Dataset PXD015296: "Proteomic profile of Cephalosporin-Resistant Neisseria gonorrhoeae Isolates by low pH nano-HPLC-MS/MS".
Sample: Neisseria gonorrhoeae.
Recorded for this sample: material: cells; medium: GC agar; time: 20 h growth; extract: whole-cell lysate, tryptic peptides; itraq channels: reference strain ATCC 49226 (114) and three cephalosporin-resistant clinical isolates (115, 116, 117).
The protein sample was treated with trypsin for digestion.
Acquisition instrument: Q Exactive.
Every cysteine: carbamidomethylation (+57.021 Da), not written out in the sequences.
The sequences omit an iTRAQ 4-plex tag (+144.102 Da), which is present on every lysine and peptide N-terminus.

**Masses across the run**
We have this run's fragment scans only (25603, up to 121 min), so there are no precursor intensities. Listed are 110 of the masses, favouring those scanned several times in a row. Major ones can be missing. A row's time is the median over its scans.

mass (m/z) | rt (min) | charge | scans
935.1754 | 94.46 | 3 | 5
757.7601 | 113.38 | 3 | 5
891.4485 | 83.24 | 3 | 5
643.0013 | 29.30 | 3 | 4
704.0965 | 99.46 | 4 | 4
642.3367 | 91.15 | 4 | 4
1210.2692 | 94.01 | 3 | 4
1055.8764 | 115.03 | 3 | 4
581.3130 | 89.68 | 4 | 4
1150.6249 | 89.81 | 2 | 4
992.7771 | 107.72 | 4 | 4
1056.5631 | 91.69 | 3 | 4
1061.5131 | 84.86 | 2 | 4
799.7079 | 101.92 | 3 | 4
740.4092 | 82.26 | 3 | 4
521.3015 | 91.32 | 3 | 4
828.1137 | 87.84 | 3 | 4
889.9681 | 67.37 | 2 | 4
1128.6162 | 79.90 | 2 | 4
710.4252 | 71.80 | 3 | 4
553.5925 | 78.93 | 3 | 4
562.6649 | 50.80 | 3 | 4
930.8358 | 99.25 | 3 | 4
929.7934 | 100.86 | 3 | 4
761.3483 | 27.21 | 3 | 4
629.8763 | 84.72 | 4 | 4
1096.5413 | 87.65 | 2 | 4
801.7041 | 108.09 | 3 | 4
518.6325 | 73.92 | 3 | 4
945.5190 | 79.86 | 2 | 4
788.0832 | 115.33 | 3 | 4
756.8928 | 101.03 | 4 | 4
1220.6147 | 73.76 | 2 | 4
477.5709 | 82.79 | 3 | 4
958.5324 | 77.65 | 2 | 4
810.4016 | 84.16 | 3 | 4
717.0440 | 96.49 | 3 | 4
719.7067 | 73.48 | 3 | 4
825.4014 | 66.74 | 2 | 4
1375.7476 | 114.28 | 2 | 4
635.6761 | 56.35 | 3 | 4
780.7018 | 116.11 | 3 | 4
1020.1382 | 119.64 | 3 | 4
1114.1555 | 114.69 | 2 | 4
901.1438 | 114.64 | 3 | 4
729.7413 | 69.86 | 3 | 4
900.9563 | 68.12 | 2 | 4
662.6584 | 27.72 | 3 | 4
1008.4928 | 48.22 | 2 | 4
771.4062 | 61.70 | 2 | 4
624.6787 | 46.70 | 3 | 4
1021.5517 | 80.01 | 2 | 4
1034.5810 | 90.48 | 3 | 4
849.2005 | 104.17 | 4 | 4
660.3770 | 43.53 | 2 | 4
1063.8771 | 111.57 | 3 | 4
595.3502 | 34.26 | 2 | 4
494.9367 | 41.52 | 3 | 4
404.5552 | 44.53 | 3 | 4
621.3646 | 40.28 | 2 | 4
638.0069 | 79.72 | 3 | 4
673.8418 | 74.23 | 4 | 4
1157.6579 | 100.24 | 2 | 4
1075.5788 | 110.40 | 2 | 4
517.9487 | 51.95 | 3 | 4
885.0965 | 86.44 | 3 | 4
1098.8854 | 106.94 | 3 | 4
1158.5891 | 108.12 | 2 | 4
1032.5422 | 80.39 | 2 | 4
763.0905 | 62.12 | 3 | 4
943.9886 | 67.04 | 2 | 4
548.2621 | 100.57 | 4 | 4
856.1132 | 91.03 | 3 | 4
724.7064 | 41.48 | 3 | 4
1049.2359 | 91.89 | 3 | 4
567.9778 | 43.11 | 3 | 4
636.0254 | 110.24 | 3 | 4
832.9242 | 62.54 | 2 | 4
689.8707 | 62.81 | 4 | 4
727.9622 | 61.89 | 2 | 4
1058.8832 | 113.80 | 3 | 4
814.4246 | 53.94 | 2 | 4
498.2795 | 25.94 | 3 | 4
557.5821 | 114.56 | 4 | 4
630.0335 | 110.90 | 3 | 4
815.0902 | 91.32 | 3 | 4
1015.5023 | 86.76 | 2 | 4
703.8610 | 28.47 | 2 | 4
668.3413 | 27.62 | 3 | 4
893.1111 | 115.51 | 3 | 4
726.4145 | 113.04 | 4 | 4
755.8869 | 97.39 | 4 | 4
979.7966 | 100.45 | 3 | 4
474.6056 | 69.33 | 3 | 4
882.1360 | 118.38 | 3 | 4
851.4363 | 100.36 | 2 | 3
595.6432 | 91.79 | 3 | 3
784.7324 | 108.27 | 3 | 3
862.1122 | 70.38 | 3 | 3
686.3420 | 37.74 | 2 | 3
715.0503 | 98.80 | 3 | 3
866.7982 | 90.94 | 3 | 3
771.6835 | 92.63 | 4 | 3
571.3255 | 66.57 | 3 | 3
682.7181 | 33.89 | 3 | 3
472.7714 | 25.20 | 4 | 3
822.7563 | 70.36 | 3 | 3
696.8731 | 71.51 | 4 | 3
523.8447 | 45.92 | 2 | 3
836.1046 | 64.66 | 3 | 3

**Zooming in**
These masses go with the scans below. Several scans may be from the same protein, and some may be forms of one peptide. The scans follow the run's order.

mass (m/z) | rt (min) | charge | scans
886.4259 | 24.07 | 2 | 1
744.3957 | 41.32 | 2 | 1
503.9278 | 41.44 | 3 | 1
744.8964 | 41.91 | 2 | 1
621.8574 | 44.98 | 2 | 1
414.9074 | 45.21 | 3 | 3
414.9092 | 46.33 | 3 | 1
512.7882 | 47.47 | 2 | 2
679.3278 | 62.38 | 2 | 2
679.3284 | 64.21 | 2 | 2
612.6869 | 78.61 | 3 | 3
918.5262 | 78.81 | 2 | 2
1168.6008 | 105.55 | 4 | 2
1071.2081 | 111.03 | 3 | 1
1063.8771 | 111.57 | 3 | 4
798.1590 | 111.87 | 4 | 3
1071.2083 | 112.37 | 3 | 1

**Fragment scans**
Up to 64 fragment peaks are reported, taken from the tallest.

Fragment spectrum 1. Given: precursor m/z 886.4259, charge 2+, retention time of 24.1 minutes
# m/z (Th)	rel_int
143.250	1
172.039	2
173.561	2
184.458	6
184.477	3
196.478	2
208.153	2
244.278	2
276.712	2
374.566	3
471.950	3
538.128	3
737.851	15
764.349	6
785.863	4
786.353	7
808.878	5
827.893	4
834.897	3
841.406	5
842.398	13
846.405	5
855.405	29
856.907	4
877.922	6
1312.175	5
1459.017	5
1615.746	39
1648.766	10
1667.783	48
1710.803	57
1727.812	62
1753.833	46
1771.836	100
Marked peaks: none
Peptide matches: not identified

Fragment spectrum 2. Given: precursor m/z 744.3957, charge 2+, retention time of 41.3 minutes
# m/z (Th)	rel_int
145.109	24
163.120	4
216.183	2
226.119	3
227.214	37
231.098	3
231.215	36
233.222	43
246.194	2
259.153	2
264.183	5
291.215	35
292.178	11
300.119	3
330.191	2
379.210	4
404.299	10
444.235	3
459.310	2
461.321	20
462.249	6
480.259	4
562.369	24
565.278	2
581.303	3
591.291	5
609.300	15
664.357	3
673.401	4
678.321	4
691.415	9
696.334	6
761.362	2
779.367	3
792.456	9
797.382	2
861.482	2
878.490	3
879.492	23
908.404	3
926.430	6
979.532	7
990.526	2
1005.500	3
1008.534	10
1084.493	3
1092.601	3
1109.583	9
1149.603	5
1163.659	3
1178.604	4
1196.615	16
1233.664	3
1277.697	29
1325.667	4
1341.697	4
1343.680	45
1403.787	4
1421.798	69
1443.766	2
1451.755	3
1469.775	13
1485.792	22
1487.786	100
Marked peaks: 291.215 [y1+]; 404.299 [y2+]; 461.321 [y3+]; 562.369 [y4+]; 691.415 [y5+]; 792.456 [y6+]; 879.492 [y7+]; 1008.534 [y8+]; 1109.583 [y9+]; 1196.615 [y10+]; 292.178 [b1+]; 379.210 [b2+]; 480.259 [b3+]; 609.300 [b4+]; 696.334 [b5+]; 797.382 [b6+]; 926.430 [b7+]; 1084.493 [b9+]; 673.401 [y5-H2O+]; 861.482 [y7-H2O+]; 990.526 [y8-H2O+]; 1178.604 [y10-H2O+]; 462.249 [b3-H2O+]; 591.291 [b4-H2O+]; 678.321 [b5-H2O+]; 779.367 [b6-H2O+]; 908.404 [b7-H2O+]; 264.183 [a1+]; 581.303 [a4+]; 1487.786 [p+]; 145.109 [tag ion]
Peptide matches:
- FSTESTETGLK: very high
Protein: Succinyl-diaminopimelate desuccinylase (dapE, Q5F812)

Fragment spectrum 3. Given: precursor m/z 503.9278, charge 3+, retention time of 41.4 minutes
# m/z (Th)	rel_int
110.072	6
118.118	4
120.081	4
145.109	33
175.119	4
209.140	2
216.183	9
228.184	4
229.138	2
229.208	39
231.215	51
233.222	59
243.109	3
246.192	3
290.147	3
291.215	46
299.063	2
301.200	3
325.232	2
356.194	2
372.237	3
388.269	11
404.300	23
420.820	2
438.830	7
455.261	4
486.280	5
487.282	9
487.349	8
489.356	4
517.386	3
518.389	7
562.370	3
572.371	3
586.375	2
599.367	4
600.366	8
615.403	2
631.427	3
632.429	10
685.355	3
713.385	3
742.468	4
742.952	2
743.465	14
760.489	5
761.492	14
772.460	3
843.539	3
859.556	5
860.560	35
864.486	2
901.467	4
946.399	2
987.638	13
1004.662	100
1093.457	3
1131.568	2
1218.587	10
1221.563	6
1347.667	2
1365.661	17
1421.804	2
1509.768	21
Marked peaks: 291.215 [y1+]; 404.300 [y2+]; 562.370 [y4+]; 713.385 [y5+]; 901.467 [y7+]; 1131.568 [y9+]; 1218.587 [y10+]; 1509.768 [p+]; 120.081 [imm. F]; 145.109 [tag ion]
Peptide matches:
- FSTESTETGLK, carrying a sodium ion in place of a proton (+21.982 Da) at an undetermined site: low
Protein: Succinyl-diaminopimelate desuccinylase (dapE, Q5F812), if the peptide is right

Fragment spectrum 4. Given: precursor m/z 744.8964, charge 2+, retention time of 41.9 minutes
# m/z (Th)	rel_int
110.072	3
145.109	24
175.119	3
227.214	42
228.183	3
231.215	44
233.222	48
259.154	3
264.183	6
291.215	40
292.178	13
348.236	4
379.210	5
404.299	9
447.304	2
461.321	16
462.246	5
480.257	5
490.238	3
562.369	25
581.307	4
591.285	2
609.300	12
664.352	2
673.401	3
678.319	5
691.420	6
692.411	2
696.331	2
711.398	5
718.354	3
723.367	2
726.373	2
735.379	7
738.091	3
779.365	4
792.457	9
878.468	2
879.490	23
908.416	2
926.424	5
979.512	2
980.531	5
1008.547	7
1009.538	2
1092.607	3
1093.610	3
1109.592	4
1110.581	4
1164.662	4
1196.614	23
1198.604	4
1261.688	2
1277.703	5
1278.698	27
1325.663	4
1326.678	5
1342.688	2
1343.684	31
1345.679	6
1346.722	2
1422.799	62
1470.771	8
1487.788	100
Marked peaks: 291.215 [y1+]; 404.299 [y2+]; 461.321 [y3+]; 562.369 [y4+]; 792.457 [y6+]; 879.490 [y7+]; 1109.592 [y9+]; 1196.614 [y10+]; 292.178 [b1+]; 379.210 [b2+]; 480.257 [b3+]; 609.300 [b4+]; 696.331 [b5+]; 926.424 [b7+]; 673.401 [y5-H2O+]; 462.246 [b3-H2O+]; 591.285 [b4-H2O+]; 678.319 [b5-H2O+]; 779.365 [b6-H2O+]; 908.416 [b7-H2O+]; 264.183 [a1+]; 581.307 [a4+]; 1487.788 [p+]; 145.109 [tag ion]
Peptide matches:
- FSTESTETGLK picked at isotope +1: very high
Protein: Succinyl-diaminopimelate desuccinylase (dapE, Q5F812)

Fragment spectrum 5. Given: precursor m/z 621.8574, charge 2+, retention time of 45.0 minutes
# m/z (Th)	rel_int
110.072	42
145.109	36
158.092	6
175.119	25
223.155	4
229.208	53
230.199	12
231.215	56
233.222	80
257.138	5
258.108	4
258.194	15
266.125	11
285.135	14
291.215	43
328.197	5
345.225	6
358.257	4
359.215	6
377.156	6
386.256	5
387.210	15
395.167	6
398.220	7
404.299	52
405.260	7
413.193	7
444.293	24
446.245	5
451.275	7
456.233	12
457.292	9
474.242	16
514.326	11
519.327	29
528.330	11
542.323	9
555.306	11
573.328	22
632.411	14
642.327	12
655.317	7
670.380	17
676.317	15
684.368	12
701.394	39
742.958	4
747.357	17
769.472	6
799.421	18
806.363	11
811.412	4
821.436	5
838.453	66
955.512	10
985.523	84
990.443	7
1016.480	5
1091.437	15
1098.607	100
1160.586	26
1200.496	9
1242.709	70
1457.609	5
Marked peaks: 175.119 [y1+]; 345.225 [y3+]; 444.293 [y4+]; 701.394 [y6+]; 838.453 [y7+]; 985.523 [y8+]; 258.194 [b1+]; 405.260 [b2+]; 542.323 [b3+]; 670.380 [b4+]; 799.421 [b5+]; 955.512 [b7+]; 158.092 [y1-NH3+]; 328.197 [y3-NH3+]; 684.368 [y6-NH3+]; 230.199 [a1+]; 514.326 [a3+]; 1242.709 [p+]; 377.156 [int(HQE-H2O)]; 395.167 [int(HQE)]; 413.193 [int(FHQ)]; 110.072 [imm. H]; 145.109 [tag ion]
Peptide matches:
- LFHQEVGIR: very high
Protein: Acetyltransferase (yeaZ, A0A378W2Q3)

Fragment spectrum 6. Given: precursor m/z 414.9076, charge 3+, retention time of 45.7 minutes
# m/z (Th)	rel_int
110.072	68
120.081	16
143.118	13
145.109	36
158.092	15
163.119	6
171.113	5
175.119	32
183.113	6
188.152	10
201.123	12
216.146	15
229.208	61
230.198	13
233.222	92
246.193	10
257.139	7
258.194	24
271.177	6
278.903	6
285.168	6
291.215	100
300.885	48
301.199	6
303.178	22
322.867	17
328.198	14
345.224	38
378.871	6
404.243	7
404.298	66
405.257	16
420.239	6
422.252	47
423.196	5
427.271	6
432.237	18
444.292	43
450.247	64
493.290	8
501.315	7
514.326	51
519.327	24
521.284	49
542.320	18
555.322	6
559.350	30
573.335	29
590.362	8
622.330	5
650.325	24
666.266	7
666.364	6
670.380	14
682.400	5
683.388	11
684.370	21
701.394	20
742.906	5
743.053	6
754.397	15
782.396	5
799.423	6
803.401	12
The same neutral mass as scan 5, at another charge. Shared peaks include that scan's b2+, b3+, b4+, b5+, y1+, y3+, y4+ and y6+.
Marked peaks: 175.119 [y1+]; 345.224 [y3+]; 444.292 [y4+]; 573.335 [y5+]; 701.394 [y6+]; 258.194 [b1+]; 405.257 [b2+]; 542.320 [b3+]; 670.380 [b4+]; 799.423 [b5+]; 158.092 [y1-NH3+]; 271.177 [y2-NH3+]; 328.198 [y3-NH3+]; 555.322 [y5-H2O+]; 683.388 [y6-H2O+]; 684.370 [y6-NH3+]; 782.396 [b5-NH3+]; 230.198 [a1+]; 514.326 [a3+]; 110.072 [imm. H]; 120.081 [imm. F]; 145.109 [tag ion]
Peptide matches:
- LFHQEVGIR: very high
Protein: Acetyltransferase (yeaZ, A0A378W2Q3)

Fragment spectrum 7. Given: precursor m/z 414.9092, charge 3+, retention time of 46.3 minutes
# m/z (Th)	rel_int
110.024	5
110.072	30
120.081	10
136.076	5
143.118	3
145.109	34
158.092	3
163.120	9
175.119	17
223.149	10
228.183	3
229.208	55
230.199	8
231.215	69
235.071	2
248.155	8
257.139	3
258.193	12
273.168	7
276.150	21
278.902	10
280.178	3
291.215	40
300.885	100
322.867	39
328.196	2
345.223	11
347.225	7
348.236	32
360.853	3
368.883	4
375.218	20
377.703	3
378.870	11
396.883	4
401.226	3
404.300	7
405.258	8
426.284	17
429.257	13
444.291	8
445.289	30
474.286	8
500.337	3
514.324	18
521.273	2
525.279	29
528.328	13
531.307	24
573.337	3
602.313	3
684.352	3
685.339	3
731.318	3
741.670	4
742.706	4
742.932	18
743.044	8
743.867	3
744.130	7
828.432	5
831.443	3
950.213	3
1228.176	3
The same precursor as scan 6. The peaks in common include that scan's b1+, b2+, y1+, y3+, y4+ and y5+.
Marked peaks: 175.119 [y1+]; 345.223 [y3+]; 444.291 [y4+]; 573.337 [y5+]; 258.193 [b1+]; 405.258 [b2+]; 158.092 [y1-NH3+]; 328.196 [y3-NH3+]; 426.284 [y4-H2O+]; 230.199 [a1+]; 514.324 [a3+]; 110.072 [imm. H]; 120.081 [imm. F]; 145.109 [tag ion]
Peptide matches:
- LFHQEVGIR: very high
Protein: Acetyltransferase (yeaZ, A0A378W2Q3)

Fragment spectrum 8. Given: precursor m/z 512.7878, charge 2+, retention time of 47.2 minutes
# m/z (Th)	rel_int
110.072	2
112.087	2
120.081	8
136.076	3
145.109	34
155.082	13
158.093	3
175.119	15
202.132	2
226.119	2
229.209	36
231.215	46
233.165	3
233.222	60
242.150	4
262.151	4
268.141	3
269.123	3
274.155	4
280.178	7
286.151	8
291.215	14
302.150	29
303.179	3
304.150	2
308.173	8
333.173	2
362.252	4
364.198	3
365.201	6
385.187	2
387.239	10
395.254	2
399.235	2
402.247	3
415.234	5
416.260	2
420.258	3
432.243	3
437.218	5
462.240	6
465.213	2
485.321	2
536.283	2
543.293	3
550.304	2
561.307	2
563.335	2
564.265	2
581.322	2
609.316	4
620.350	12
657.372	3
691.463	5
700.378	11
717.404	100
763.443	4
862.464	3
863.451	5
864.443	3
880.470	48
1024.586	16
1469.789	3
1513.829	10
Marked peaks: 175.119 [y1+]; 303.179 [y2+]; 416.260 [y3+]; 563.335 [y4+]; 620.350 [y5+]; 717.404 [y6+]; 308.173 [b1+]; 462.240 [b3+]; 609.316 [b4+]; 158.093 [y1-NH3+]; 286.151 [y2-NH3+]; 399.235 [y3-NH3+]; 700.378 [y6-NH3+]; 280.178 [a1+]; 581.322 [a4+]; 302.150 [int(PGF)]; 415.234 [int(PGFI)]; 543.293 [int(PGFIQ)]; 112.087 [imm. R-NH3]; 120.081 [imm. F]; 136.076 [imm. Y]; 145.109 [tag ion]
Peptide matches:
- YPGFIQR: very high
Protein: Pilus assembly protein PilW (NGO_0454, Q5F9E4)

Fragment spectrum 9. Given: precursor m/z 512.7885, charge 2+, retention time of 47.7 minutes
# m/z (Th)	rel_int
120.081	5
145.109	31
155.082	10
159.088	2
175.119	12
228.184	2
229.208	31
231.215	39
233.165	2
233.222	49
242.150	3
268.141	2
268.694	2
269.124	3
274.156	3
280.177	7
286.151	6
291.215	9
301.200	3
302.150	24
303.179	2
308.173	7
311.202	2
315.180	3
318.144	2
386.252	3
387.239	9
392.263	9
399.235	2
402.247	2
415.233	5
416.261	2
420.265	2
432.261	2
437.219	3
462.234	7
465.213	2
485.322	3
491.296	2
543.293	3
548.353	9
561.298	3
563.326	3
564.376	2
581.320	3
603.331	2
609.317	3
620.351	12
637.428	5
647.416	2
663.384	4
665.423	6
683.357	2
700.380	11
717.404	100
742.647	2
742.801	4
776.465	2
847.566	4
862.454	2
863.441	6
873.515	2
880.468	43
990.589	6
The same precursor as scan 8. The peaks in common include that scan's b1+, b4+, y1+, y2+, y3+, y4+, y5+ and y6+.
Marked peaks: 175.119 [y1+]; 303.179 [y2+]; 416.261 [y3+]; 563.326 [y4+]; 620.351 [y5+]; 717.404 [y6+]; 308.173 [b1+]; 609.317 [b4+]; 286.151 [y2-NH3+]; 399.235 [y3-NH3+]; 603.331 [y5-NH3+]; 700.380 [y6-NH3+]; 280.177 [a1+]; 581.320 [a4+]; 302.150 [int(PGF)]; 415.233 [int(PGFI)]; 543.293 [int(PGFIQ)]; 120.081 [imm. F]; 145.109 [tag ion]
Peptide matches:
- YPGFIQR: very high
Protein: Pilus assembly protein PilW (NGO_0454, Q5F9E4)
Likely interfering peptide: FKTPLDGVTK (3+), giving 291.215 [y1+]; 392.263 [y2+]; 548.353 [y4+]; 564.376 [b2+]; 663.384 [y5+]; 665.423 [b3+]; 776.465 [y6+]; 873.515 [y7+]; 990.589 [b6+]

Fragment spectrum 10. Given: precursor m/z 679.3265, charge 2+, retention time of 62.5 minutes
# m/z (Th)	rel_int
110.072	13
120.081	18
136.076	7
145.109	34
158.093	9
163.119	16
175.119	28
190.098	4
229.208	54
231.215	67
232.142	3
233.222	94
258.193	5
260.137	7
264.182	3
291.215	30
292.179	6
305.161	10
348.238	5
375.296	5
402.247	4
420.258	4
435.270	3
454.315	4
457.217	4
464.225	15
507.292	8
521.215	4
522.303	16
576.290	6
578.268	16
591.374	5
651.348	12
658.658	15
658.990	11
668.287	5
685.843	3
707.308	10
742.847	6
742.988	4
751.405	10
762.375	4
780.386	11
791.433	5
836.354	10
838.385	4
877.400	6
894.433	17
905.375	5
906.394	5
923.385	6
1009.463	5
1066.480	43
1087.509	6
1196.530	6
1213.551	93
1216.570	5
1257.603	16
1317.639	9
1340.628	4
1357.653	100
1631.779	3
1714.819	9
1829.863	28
Marked peaks: 175.119 [y1+]; 435.270 [y3+]; 522.303 [y4+]; 651.348 [y5+]; 780.386 [y6+]; 894.433 [y7+]; 1009.463 [y8+]; 1066.480 [y9+]; 292.179 [b1+]; 464.225 [b3+]; 578.268 [b4+]; 707.308 [b5+]; 836.354 [b6+]; 923.385 [b7+]; 158.093 [y1-NH3+]; 305.161 [y2-NH3+]; 762.375 [y6-H2O+]; 877.400 [y7-NH3+]; 905.375 [b7-H2O+]; 264.182 [a1+]; 1357.653 [p+]; 120.081 [imm. F]; 145.109 [tag ion]
Peptide matches:
- FGN(deam)NEESLFR: very high
Protein: Pilus assembly protein PilW (NGO_0454, Q5F9E4)

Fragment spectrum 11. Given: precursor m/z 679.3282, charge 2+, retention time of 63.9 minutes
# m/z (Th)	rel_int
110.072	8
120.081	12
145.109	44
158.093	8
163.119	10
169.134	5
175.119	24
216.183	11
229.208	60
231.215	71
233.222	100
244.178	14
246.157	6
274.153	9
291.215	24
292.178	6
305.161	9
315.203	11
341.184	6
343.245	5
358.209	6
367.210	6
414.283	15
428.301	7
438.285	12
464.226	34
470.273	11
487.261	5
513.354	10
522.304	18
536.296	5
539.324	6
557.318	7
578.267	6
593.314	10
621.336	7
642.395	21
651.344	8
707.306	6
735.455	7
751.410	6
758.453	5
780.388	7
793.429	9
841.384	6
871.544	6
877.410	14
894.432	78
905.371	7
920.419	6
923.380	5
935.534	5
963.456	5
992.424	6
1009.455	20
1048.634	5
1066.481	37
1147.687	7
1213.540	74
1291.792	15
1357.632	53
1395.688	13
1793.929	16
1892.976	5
The same precursor as scan 10. The peaks in common include scan 10's b7+, y1+, y4+, y5+, y6+, y7+, y8+ and y9+.
Marked peaks: 175.119 [y1+]; 522.304 [y4+]; 651.344 [y5+]; 780.388 [y6+]; 894.432 [y7+]; 1009.455 [y8+]; 1066.481 [y9+]; 292.178 [b1+]; 464.226 [b3+]; 578.267 [b4+]; 707.306 [b5+]; 923.380 [b7+]; 158.093 [y1-NH3+]; 305.161 [y2-NH3+]; 877.410 [y7-NH3+]; 992.424 [y8-NH3+]; 905.371 [b7-H2O+]; 120.081 [imm. F]; 145.109 [tag ion]
Peptide matches:
- FGN(deam)NEESLFR: very high
Protein: Pilus assembly protein PilW (NGO_0454, Q5F9E4)

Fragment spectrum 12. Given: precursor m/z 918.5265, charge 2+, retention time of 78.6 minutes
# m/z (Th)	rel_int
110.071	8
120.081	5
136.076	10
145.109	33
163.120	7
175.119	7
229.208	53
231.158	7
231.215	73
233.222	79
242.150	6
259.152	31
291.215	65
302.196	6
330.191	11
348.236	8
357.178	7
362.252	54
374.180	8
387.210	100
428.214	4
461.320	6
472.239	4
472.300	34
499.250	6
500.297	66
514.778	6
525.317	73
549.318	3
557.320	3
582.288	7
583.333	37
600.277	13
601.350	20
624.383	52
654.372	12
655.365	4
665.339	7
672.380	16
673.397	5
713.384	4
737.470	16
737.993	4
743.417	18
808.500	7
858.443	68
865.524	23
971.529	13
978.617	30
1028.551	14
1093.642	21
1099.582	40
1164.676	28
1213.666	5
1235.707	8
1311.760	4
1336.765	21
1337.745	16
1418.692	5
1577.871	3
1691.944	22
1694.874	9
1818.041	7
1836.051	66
Marked peaks: 291.215 [y1+]; 362.252 [y2+]; 525.317 [y3+]; 624.383 [y4+]; 737.470 [y5+]; 808.500 [y6+]; 865.524 [y7+]; 978.617 [y8+]; 1093.642 [y9+]; 1164.676 [y10+]; 1235.707 [y11+]; 1336.765 [y12+]; 259.152 [b1+]; 330.191 [b2+]; 387.210 [b3+]; 500.297 [b4+]; 601.350 [b5+]; 672.380 [b6+]; 743.417 [b7+]; 858.443 [b8+]; 971.529 [b9+]; 1028.551 [b10+]; 1099.582 [b11+]; 583.333 [b5-H2O+]; 654.372 [b6-H2O+]; 231.158 [a1+]; 302.196 [a2+]; 472.300 [a4+]; 1836.051 [p+]; 242.150 [int(AGI)]; 357.178 [int(ADLG)]; 136.076 [imm. Y]; 145.109 [tag ion]
Peptide matches:
- NAGITAADLGAIVYAK: very high
Protein: Acetyltransferase (yeaZ, A0A378W2Q3)

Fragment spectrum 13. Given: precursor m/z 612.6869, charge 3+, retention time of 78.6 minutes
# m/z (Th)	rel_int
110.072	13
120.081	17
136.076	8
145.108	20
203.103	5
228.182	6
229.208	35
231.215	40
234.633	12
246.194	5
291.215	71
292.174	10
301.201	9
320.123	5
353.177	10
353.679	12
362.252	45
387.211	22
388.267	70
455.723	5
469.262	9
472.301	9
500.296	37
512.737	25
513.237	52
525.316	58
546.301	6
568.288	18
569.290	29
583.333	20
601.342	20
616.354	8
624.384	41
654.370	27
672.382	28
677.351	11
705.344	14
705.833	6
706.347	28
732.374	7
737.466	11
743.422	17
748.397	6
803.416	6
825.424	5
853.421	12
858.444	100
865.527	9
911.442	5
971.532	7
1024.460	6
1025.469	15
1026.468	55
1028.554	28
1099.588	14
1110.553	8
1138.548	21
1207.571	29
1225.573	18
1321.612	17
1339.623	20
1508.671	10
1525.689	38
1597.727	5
Same neutral mass as scan 12, in a different charge state and at about the same time. Recurring here: scan 12's b10+, b11+, y1+, y2+, y3+, y4+, y5+ and y7+.
Marked peaks: 291.215 [y1+]; 362.252 [y2+]; 525.316 [y3+]; 624.384 [y4+]; 737.466 [y5+]; 865.527 [y7+]; 387.211 [b3+]; 500.296 [b4+]; 601.342 [b5+]; 672.382 [b6+]; 743.422 [b7+]; 858.444 [b8+]; 971.532 [b9+]; 1028.554 [b10+]; 1099.588 [b11+]; 583.333 [b5-H2O+]; 654.370 [b6-H2O+]; 472.301 [a4+]; 136.076 [imm. Y]; 145.108 [tag ion]
Peptide matches:
- NAGITAADLGAIVYAK: very high
Protein: Acetyltransferase (yeaZ, A0A378W2Q3)

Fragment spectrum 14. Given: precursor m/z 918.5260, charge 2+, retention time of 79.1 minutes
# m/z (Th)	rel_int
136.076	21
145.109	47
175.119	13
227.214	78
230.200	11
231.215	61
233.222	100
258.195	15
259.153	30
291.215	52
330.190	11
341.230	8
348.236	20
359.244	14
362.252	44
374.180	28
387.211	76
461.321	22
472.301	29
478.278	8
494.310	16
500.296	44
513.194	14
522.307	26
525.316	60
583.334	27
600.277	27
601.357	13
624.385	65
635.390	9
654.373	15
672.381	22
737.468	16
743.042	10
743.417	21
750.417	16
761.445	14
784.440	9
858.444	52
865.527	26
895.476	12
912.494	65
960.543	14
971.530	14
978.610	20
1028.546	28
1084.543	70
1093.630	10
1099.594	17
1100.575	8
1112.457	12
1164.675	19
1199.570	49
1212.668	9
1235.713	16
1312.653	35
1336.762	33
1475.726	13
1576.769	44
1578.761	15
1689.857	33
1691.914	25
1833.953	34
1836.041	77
The same precursor as scan 12. Recurring here: scan 12's y4+, y5+, y7+, y8+, y9+, y10+, y11+ and y12+.
Marked peaks: 291.215 [y1+]; 362.252 [y2+]; 525.316 [y3+]; 624.385 [y4+]; 737.468 [y5+]; 865.527 [y7+]; 978.610 [y8+]; 1093.630 [y9+]; 1164.675 [y10+]; 1235.713 [y11+]; 1336.762 [y12+]; 259.153 [b1+]; 330.190 [b2+]; 387.211 [b3+]; 500.296 [b4+]; 672.381 [b6+]; 743.417 [b7+]; 858.444 [b8+]; 971.530 [b9+]; 1028.546 [b10+]; 1099.594 [b11+]; 1212.668 [b12+]; 583.334 [b5-H2O+]; 654.373 [b6-H2O+]; 472.301 [a4+]; 1836.041 [p+]; 136.076 [imm. Y]; 145.109 [tag ion]
Peptide matches:
- NAGITAADLGAIVYAK: very high
Protein: Acetyltransferase (yeaZ, A0A378W2Q3)
Likely interfering peptide: ITYIDGDQGLLYYR (2+), giving 175.119 [y1+]; 359.244 [b2+]; 522.307 [b3+]; 635.390 [b4+]; 750.417 [b5+]; 784.440 [y6+]; 912.494 [y7+]; 1084.543 [y9+]; 1199.570 [y10+]; 1312.653 [y11+]; 1475.726 [y12+]; 1576.769 [y13+]

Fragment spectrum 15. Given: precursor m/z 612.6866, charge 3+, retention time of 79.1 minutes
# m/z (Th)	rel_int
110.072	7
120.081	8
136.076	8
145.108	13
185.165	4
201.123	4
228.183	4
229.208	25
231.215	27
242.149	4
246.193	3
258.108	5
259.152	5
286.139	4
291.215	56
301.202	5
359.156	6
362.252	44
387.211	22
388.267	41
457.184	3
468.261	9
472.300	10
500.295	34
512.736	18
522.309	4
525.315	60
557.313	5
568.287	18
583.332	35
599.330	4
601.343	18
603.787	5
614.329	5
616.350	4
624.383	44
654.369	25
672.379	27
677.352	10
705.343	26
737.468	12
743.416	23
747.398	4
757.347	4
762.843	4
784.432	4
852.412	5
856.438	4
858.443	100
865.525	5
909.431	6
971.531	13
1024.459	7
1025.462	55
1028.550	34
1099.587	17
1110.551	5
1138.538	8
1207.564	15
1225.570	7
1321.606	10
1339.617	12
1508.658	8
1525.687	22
The same neutral mass as scan 12, at another charge. Shared peaks include scan 12's b10+, b11+, y1+, y2+, y3+, y4+, y5+ and y7+.
Marked peaks: 291.215 [y1+]; 362.252 [y2+]; 525.315 [y3+]; 624.383 [y4+]; 737.468 [y5+]; 865.525 [y7+]; 259.152 [b1+]; 387.211 [b3+]; 500.295 [b4+]; 601.343 [b5+]; 672.379 [b6+]; 743.416 [b7+]; 858.443 [b8+]; 971.531 [b9+]; 1028.550 [b10+]; 1099.587 [b11+]; 583.332 [b5-H2O+]; 654.369 [b6-H2O+]; 472.300 [a4+]; 242.149 [int(AGI)]; 258.108 [int(AAD)]; 286.139 [int(DLG)]; 359.156 [int(TAAD)]; 136.076 [imm. Y]; 145.108 [tag ion]
Peptide matches:
- NAGITAADLGAIVYAK: very high
Protein: Acetyltransferase (yeaZ, A0A378W2Q3)

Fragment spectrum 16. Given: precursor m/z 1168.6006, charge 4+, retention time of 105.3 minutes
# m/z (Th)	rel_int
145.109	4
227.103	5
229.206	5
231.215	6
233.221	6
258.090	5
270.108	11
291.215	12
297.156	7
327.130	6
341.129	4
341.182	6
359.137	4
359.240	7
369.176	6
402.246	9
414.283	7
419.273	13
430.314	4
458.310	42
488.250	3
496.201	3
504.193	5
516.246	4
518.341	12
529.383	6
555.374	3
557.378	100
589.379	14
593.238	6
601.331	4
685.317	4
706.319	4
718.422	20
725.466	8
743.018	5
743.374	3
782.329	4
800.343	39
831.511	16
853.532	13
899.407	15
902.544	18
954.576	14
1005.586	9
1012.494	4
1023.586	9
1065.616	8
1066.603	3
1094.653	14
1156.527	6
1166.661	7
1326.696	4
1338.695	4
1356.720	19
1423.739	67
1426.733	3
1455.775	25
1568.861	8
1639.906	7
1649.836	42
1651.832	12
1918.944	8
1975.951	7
Marked peaks: none
Peptide matches: no peptide assigned

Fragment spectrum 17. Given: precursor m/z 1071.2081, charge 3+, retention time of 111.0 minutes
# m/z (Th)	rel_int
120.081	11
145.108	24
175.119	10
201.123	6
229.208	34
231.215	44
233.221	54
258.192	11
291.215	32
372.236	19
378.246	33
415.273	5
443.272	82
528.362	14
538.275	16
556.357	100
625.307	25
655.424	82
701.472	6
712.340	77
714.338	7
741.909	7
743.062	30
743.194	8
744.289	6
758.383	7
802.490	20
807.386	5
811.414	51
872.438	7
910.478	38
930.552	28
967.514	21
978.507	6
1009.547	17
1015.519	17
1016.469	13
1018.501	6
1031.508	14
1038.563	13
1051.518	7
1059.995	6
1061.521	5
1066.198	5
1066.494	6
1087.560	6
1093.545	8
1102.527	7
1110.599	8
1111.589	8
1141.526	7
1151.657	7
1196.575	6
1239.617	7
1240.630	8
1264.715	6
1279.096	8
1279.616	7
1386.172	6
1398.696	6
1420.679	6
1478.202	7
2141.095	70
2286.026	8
Marked peaks: 291.215 [y1+]; 378.246 [y2+]; 538.275 [y3+]; 625.307 [y4+]; 712.340 [y5+]; 811.414 [y6+]; 910.478 [y7+]; 1009.547 [y8+]; 1110.599 [y9+]; 1239.617 [y10+]; 1059.995 [y19++]; 1141.526 [y20++]; 1279.096 [y22++]; 1420.679 [y25++]; 258.192 [b1+]; 372.236 [b2+]; 443.272 [b3+]; 556.357 [b4+]; 655.424 [b5+]; 802.490 [b6+]; 930.552 [b7+]; 415.273 [a3+]; 528.362 [a4+]; 201.123 [int(TV)]; 120.081 [imm. F]; 145.108 [tag ion]; 1240.630 [y10+ iso1]
Peptide matches:
- LNALVFQYGIDDLDASAETVVVSSCSK with a sodium ion in place of a proton (+21.982 Da); the site is not settled: high
Protein: Pilus assembly protein PilW (NGO_0454, Q5F9E4)

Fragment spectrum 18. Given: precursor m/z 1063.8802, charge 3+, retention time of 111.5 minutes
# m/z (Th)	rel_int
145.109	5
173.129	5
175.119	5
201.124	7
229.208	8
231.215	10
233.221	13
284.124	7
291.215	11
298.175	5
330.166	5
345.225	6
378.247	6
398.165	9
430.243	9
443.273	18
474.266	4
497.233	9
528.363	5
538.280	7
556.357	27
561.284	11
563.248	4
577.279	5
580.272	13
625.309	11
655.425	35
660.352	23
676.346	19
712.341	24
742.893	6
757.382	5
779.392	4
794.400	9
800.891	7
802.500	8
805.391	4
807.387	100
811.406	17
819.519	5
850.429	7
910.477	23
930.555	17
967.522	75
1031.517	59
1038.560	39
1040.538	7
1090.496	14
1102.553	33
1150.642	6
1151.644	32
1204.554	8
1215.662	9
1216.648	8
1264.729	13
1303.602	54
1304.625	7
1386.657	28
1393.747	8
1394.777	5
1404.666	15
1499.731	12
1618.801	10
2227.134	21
Relative to scan 17, this peptide measures about 21.98 Da lighter. Recurring here: that scan's b7+, y1+, y2+, y3+, y4+, y5+, y6+ and y7+.
Marked peaks: 291.215 [y1+]; 378.247 [y2+]; 538.280 [y3+]; 625.309 [y4+]; 712.341 [y5+]; 811.406 [y6+]; 910.477 [y7+]; 443.273 [b3+]; 556.357 [b4+]; 655.425 [b5+]; 802.500 [b6+]; 930.555 [b7+]; 1150.642 [b9+]; 528.363 [a4+]; 330.166 [int(ETV)]; 145.109 [tag ion]
Peptide matches:
- LNALVFQYGIDDLDASAETVVVSSCSK: very high
Protein: Pilus assembly protein PilW (NGO_0454, Q5F9E4)

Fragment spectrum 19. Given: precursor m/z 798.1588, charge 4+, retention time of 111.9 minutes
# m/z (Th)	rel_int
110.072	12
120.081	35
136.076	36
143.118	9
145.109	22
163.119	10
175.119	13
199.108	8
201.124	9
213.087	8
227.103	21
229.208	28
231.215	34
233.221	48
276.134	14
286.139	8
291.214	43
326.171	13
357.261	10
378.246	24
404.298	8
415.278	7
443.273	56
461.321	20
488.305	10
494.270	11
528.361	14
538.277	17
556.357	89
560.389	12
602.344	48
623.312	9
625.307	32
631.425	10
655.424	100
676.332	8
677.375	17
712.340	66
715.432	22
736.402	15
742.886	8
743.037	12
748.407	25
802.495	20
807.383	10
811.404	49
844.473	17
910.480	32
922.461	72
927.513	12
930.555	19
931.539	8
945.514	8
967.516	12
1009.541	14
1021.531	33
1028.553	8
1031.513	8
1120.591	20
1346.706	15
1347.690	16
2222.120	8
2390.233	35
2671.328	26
Same neutral mass as scan 18, at another charge and at about the same time. Recurring here: scan 18's b7+, y1+, y2+, y3+, y4+, y5+, y6+ and y7+.
Marked peaks: 291.214 [y1+]; 378.246 [y2+]; 538.277 [y3+]; 625.307 [y4+]; 712.340 [y5+]; 811.404 [y6+]; 910.480 [y7+]; 1009.541 [y8+]; 443.273 [b3+]; 556.357 [b4+]; 655.424 [b5+]; 802.495 [b6+]; 930.555 [b7+]; 415.278 [a3+]; 528.361 [a4+]; 201.124 [int(TV)]; 276.134 [int(FQ)]; 286.139 [int(GID)]; 120.081 [imm. F]; 136.076 [imm. Y]; 145.109 [tag ion]
Peptide matches:
- LNALVFQYGIDDLDASAETVVVSSCSK: very high
Protein: Pilus assembly protein PilW (NGO_0454, Q5F9E4)

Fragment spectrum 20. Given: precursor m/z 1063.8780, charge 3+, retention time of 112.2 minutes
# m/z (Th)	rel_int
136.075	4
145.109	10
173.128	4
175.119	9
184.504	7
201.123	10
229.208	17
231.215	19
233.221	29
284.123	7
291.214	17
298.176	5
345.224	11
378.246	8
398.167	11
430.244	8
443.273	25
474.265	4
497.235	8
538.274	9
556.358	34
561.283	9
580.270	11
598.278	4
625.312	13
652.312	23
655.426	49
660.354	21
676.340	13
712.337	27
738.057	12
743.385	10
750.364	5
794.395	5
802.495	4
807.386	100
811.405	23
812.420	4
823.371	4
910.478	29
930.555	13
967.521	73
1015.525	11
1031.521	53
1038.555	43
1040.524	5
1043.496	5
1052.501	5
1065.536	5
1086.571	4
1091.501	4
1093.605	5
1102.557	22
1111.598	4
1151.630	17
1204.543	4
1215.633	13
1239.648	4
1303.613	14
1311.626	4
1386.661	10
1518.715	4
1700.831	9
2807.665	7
The same neutral mass as scan 19, at another charge and at about the same time. The peaks in common include scan 19's b7+, y1+, y2+, y3+, y4+, y5+, y6+ and y7+.
Marked peaks: 291.214 [y1+]; 378.246 [y2+]; 538.274 [y3+]; 625.312 [y4+]; 712.337 [y5+]; 811.405 [y6+]; 910.478 [y7+]; 1239.648 [y10+]; 443.273 [b3+]; 556.358 [b4+]; 655.426 [b5+]; 802.495 [b6+]; 930.555 [b7+]; 1093.605 [b8+]; 794.395 [y6-NH3+]; 136.075 [imm. Y]; 145.109 [tag ion]
Peptide matches:
- LNALVFQYGIDDLDASAETVVVSSCSK: very high
Protein: Pilus assembly protein PilW (NGO_0454, Q5F9E4)

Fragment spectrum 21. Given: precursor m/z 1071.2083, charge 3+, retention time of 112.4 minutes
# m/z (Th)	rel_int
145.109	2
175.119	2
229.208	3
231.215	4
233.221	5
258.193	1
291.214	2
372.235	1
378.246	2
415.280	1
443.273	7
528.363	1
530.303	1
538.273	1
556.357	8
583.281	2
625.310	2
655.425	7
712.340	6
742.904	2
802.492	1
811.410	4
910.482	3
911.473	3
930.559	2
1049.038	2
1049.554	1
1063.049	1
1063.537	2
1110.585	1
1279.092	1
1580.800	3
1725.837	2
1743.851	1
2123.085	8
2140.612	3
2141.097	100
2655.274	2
Same precursor as scan 17. Shared peaks include scan 17's y2+, y3+, y4+, y5+, y6+, y7+, y9+ and y22++.
Marked peaks: 291.214 [y1+]; 378.246 [y2+]; 538.273 [y3+]; 625.310 [y4+]; 712.340 [y5+]; 811.410 [y6+]; 910.482 [y7+]; 1110.585 [y9+]; 1279.092 [y22++]; 258.193 [b1+]; 372.235 [b2+]; 443.273 [b3+]; 556.357 [b4+]; 655.425 [b5+]; 802.492 [b6+]; 930.559 [b7+]; 1743.851 [b14+]; 1725.837 [b14-H2O+]; 415.280 [a3+]; 528.363 [a4+]; 145.109 [tag ion]
Peptide matches:
- LNALVFQYGIDDLDASAETVVVSSCSK, carrying a sodium ion in place of a proton (+21.982 Da) at an undetermined site: high
Protein: Pilus assembly protein PilW (NGO_0454, Q5F9E4)

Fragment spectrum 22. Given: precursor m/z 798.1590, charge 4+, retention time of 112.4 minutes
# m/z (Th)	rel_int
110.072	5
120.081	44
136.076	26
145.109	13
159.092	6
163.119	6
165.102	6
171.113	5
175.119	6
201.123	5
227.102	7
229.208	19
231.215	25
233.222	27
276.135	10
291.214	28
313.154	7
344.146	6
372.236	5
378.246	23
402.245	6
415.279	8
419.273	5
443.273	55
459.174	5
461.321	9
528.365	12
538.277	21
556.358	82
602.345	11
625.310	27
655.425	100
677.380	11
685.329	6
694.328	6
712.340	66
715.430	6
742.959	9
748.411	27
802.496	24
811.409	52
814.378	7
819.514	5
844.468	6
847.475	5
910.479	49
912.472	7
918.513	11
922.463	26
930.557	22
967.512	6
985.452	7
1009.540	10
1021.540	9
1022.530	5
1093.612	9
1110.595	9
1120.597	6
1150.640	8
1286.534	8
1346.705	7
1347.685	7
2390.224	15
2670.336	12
The same precursor as scan 19. Shared peaks include scan 19's y1+, y2+, y3+, y4+, y5+, y6+, y7+ and y8+.
Marked peaks: 291.214 [y1+]; 378.246 [y2+]; 538.277 [y3+]; 625.310 [y4+]; 313.154 [y4++]; 712.340 [y5+]; 811.409 [y6+]; 910.479 [y7+]; 1009.540 [y8+]; 1110.595 [y9+]; 372.236 [b2+]; 443.273 [b3+]; 556.358 [b4+]; 655.425 [b5+]; 802.496 [b6+]; 930.557 [b7+]; 1093.612 [b8+]; 1150.640 [b9+]; 694.328 [y5-H2O+]; 415.279 [a3+]; 528.365 [a4+]; 171.113 [int(GI)]; 201.123 [int(TV)]; 276.135 [int(FQ)]; 344.146 [int(IDD)]; 459.174 [int(DDLD)]; 120.081 [imm. F]; 136.076 [imm. Y]; 145.109 [tag ion]
Peptide matches:
- LNALVFQYGIDDLDASAETVVVSSCSK: very high
Protein: Pilus assembly protein PilW (NGO_0454, Q5F9E4)

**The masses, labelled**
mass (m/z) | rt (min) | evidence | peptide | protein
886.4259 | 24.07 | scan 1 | unknown | -
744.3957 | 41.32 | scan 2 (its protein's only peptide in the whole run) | FSTESTETGLK | dapE (rests on one peptide)
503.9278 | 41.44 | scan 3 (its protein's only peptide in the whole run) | FSTESTETGLK and a sodium ion in place of a proton (+21.982 Da), position not fixed by the fragments (only a guess) | dapE, if the peptide is right (rests on one peptide)
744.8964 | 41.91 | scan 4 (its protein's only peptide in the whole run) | FSTESTETGLK picked at isotope +1 | dapE (rests on one peptide)
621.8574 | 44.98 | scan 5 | LFHQEVGIR | yeaZ
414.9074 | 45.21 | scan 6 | LFHQEVGIR | yeaZ
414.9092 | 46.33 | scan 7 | LFHQEVGIR | yeaZ
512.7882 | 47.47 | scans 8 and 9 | YPGFIQR | Pilus assembly protein PilW (Q5F9E4)
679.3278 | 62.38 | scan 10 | FGN(deam)NEESLFR | Pilus assembly protein PilW (Q5F9E4)
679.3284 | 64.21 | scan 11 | FGN(deam)NEESLFR | Pilus assembly protein PilW (Q5F9E4)
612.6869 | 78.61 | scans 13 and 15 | NAGITAADLGAIVYAK | yeaZ
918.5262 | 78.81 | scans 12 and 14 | NAGITAADLGAIVYAK | yeaZ
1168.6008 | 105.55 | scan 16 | unknown | -
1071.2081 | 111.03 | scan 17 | LNALVFQYGIDDLDASAETVVVSSCSK + a sodium ion in place of a proton (+21.982 Da) (site open) | Pilus assembly protein PilW (Q5F9E4)
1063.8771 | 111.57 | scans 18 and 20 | LNALVFQYGIDDLDASAETVVVSSCSK | Pilus assembly protein PilW (Q5F9E4)
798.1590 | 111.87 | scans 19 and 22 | LNALVFQYGIDDLDASAETVVVSSCSK | Pilus assembly protein PilW (Q5F9E4)
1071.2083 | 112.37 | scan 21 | LNALVFQYGIDDLDASAETVVVSSCSK with a sodium ion in place of a proton (+21.982 Da); the site is not settled | Pilus assembly protein PilW (Q5F9E4)

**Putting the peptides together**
- Scans 5, 6, 7, 12, 13, 14 and 15: 2 peptides of Acetyltransferase (yeaZ, A0A378W2Q3). These scans cover residues 31-39 and 54-69 of its 517 residues.
- Scans 8, 9, 10, 11, 17, 18, 19, 20, 21 and 22: 3 peptides of Pilus assembly protein PilW (NGO_0454, Q5F9E4). These scans cover residues 137-170 and 215-224 of its 326 residues.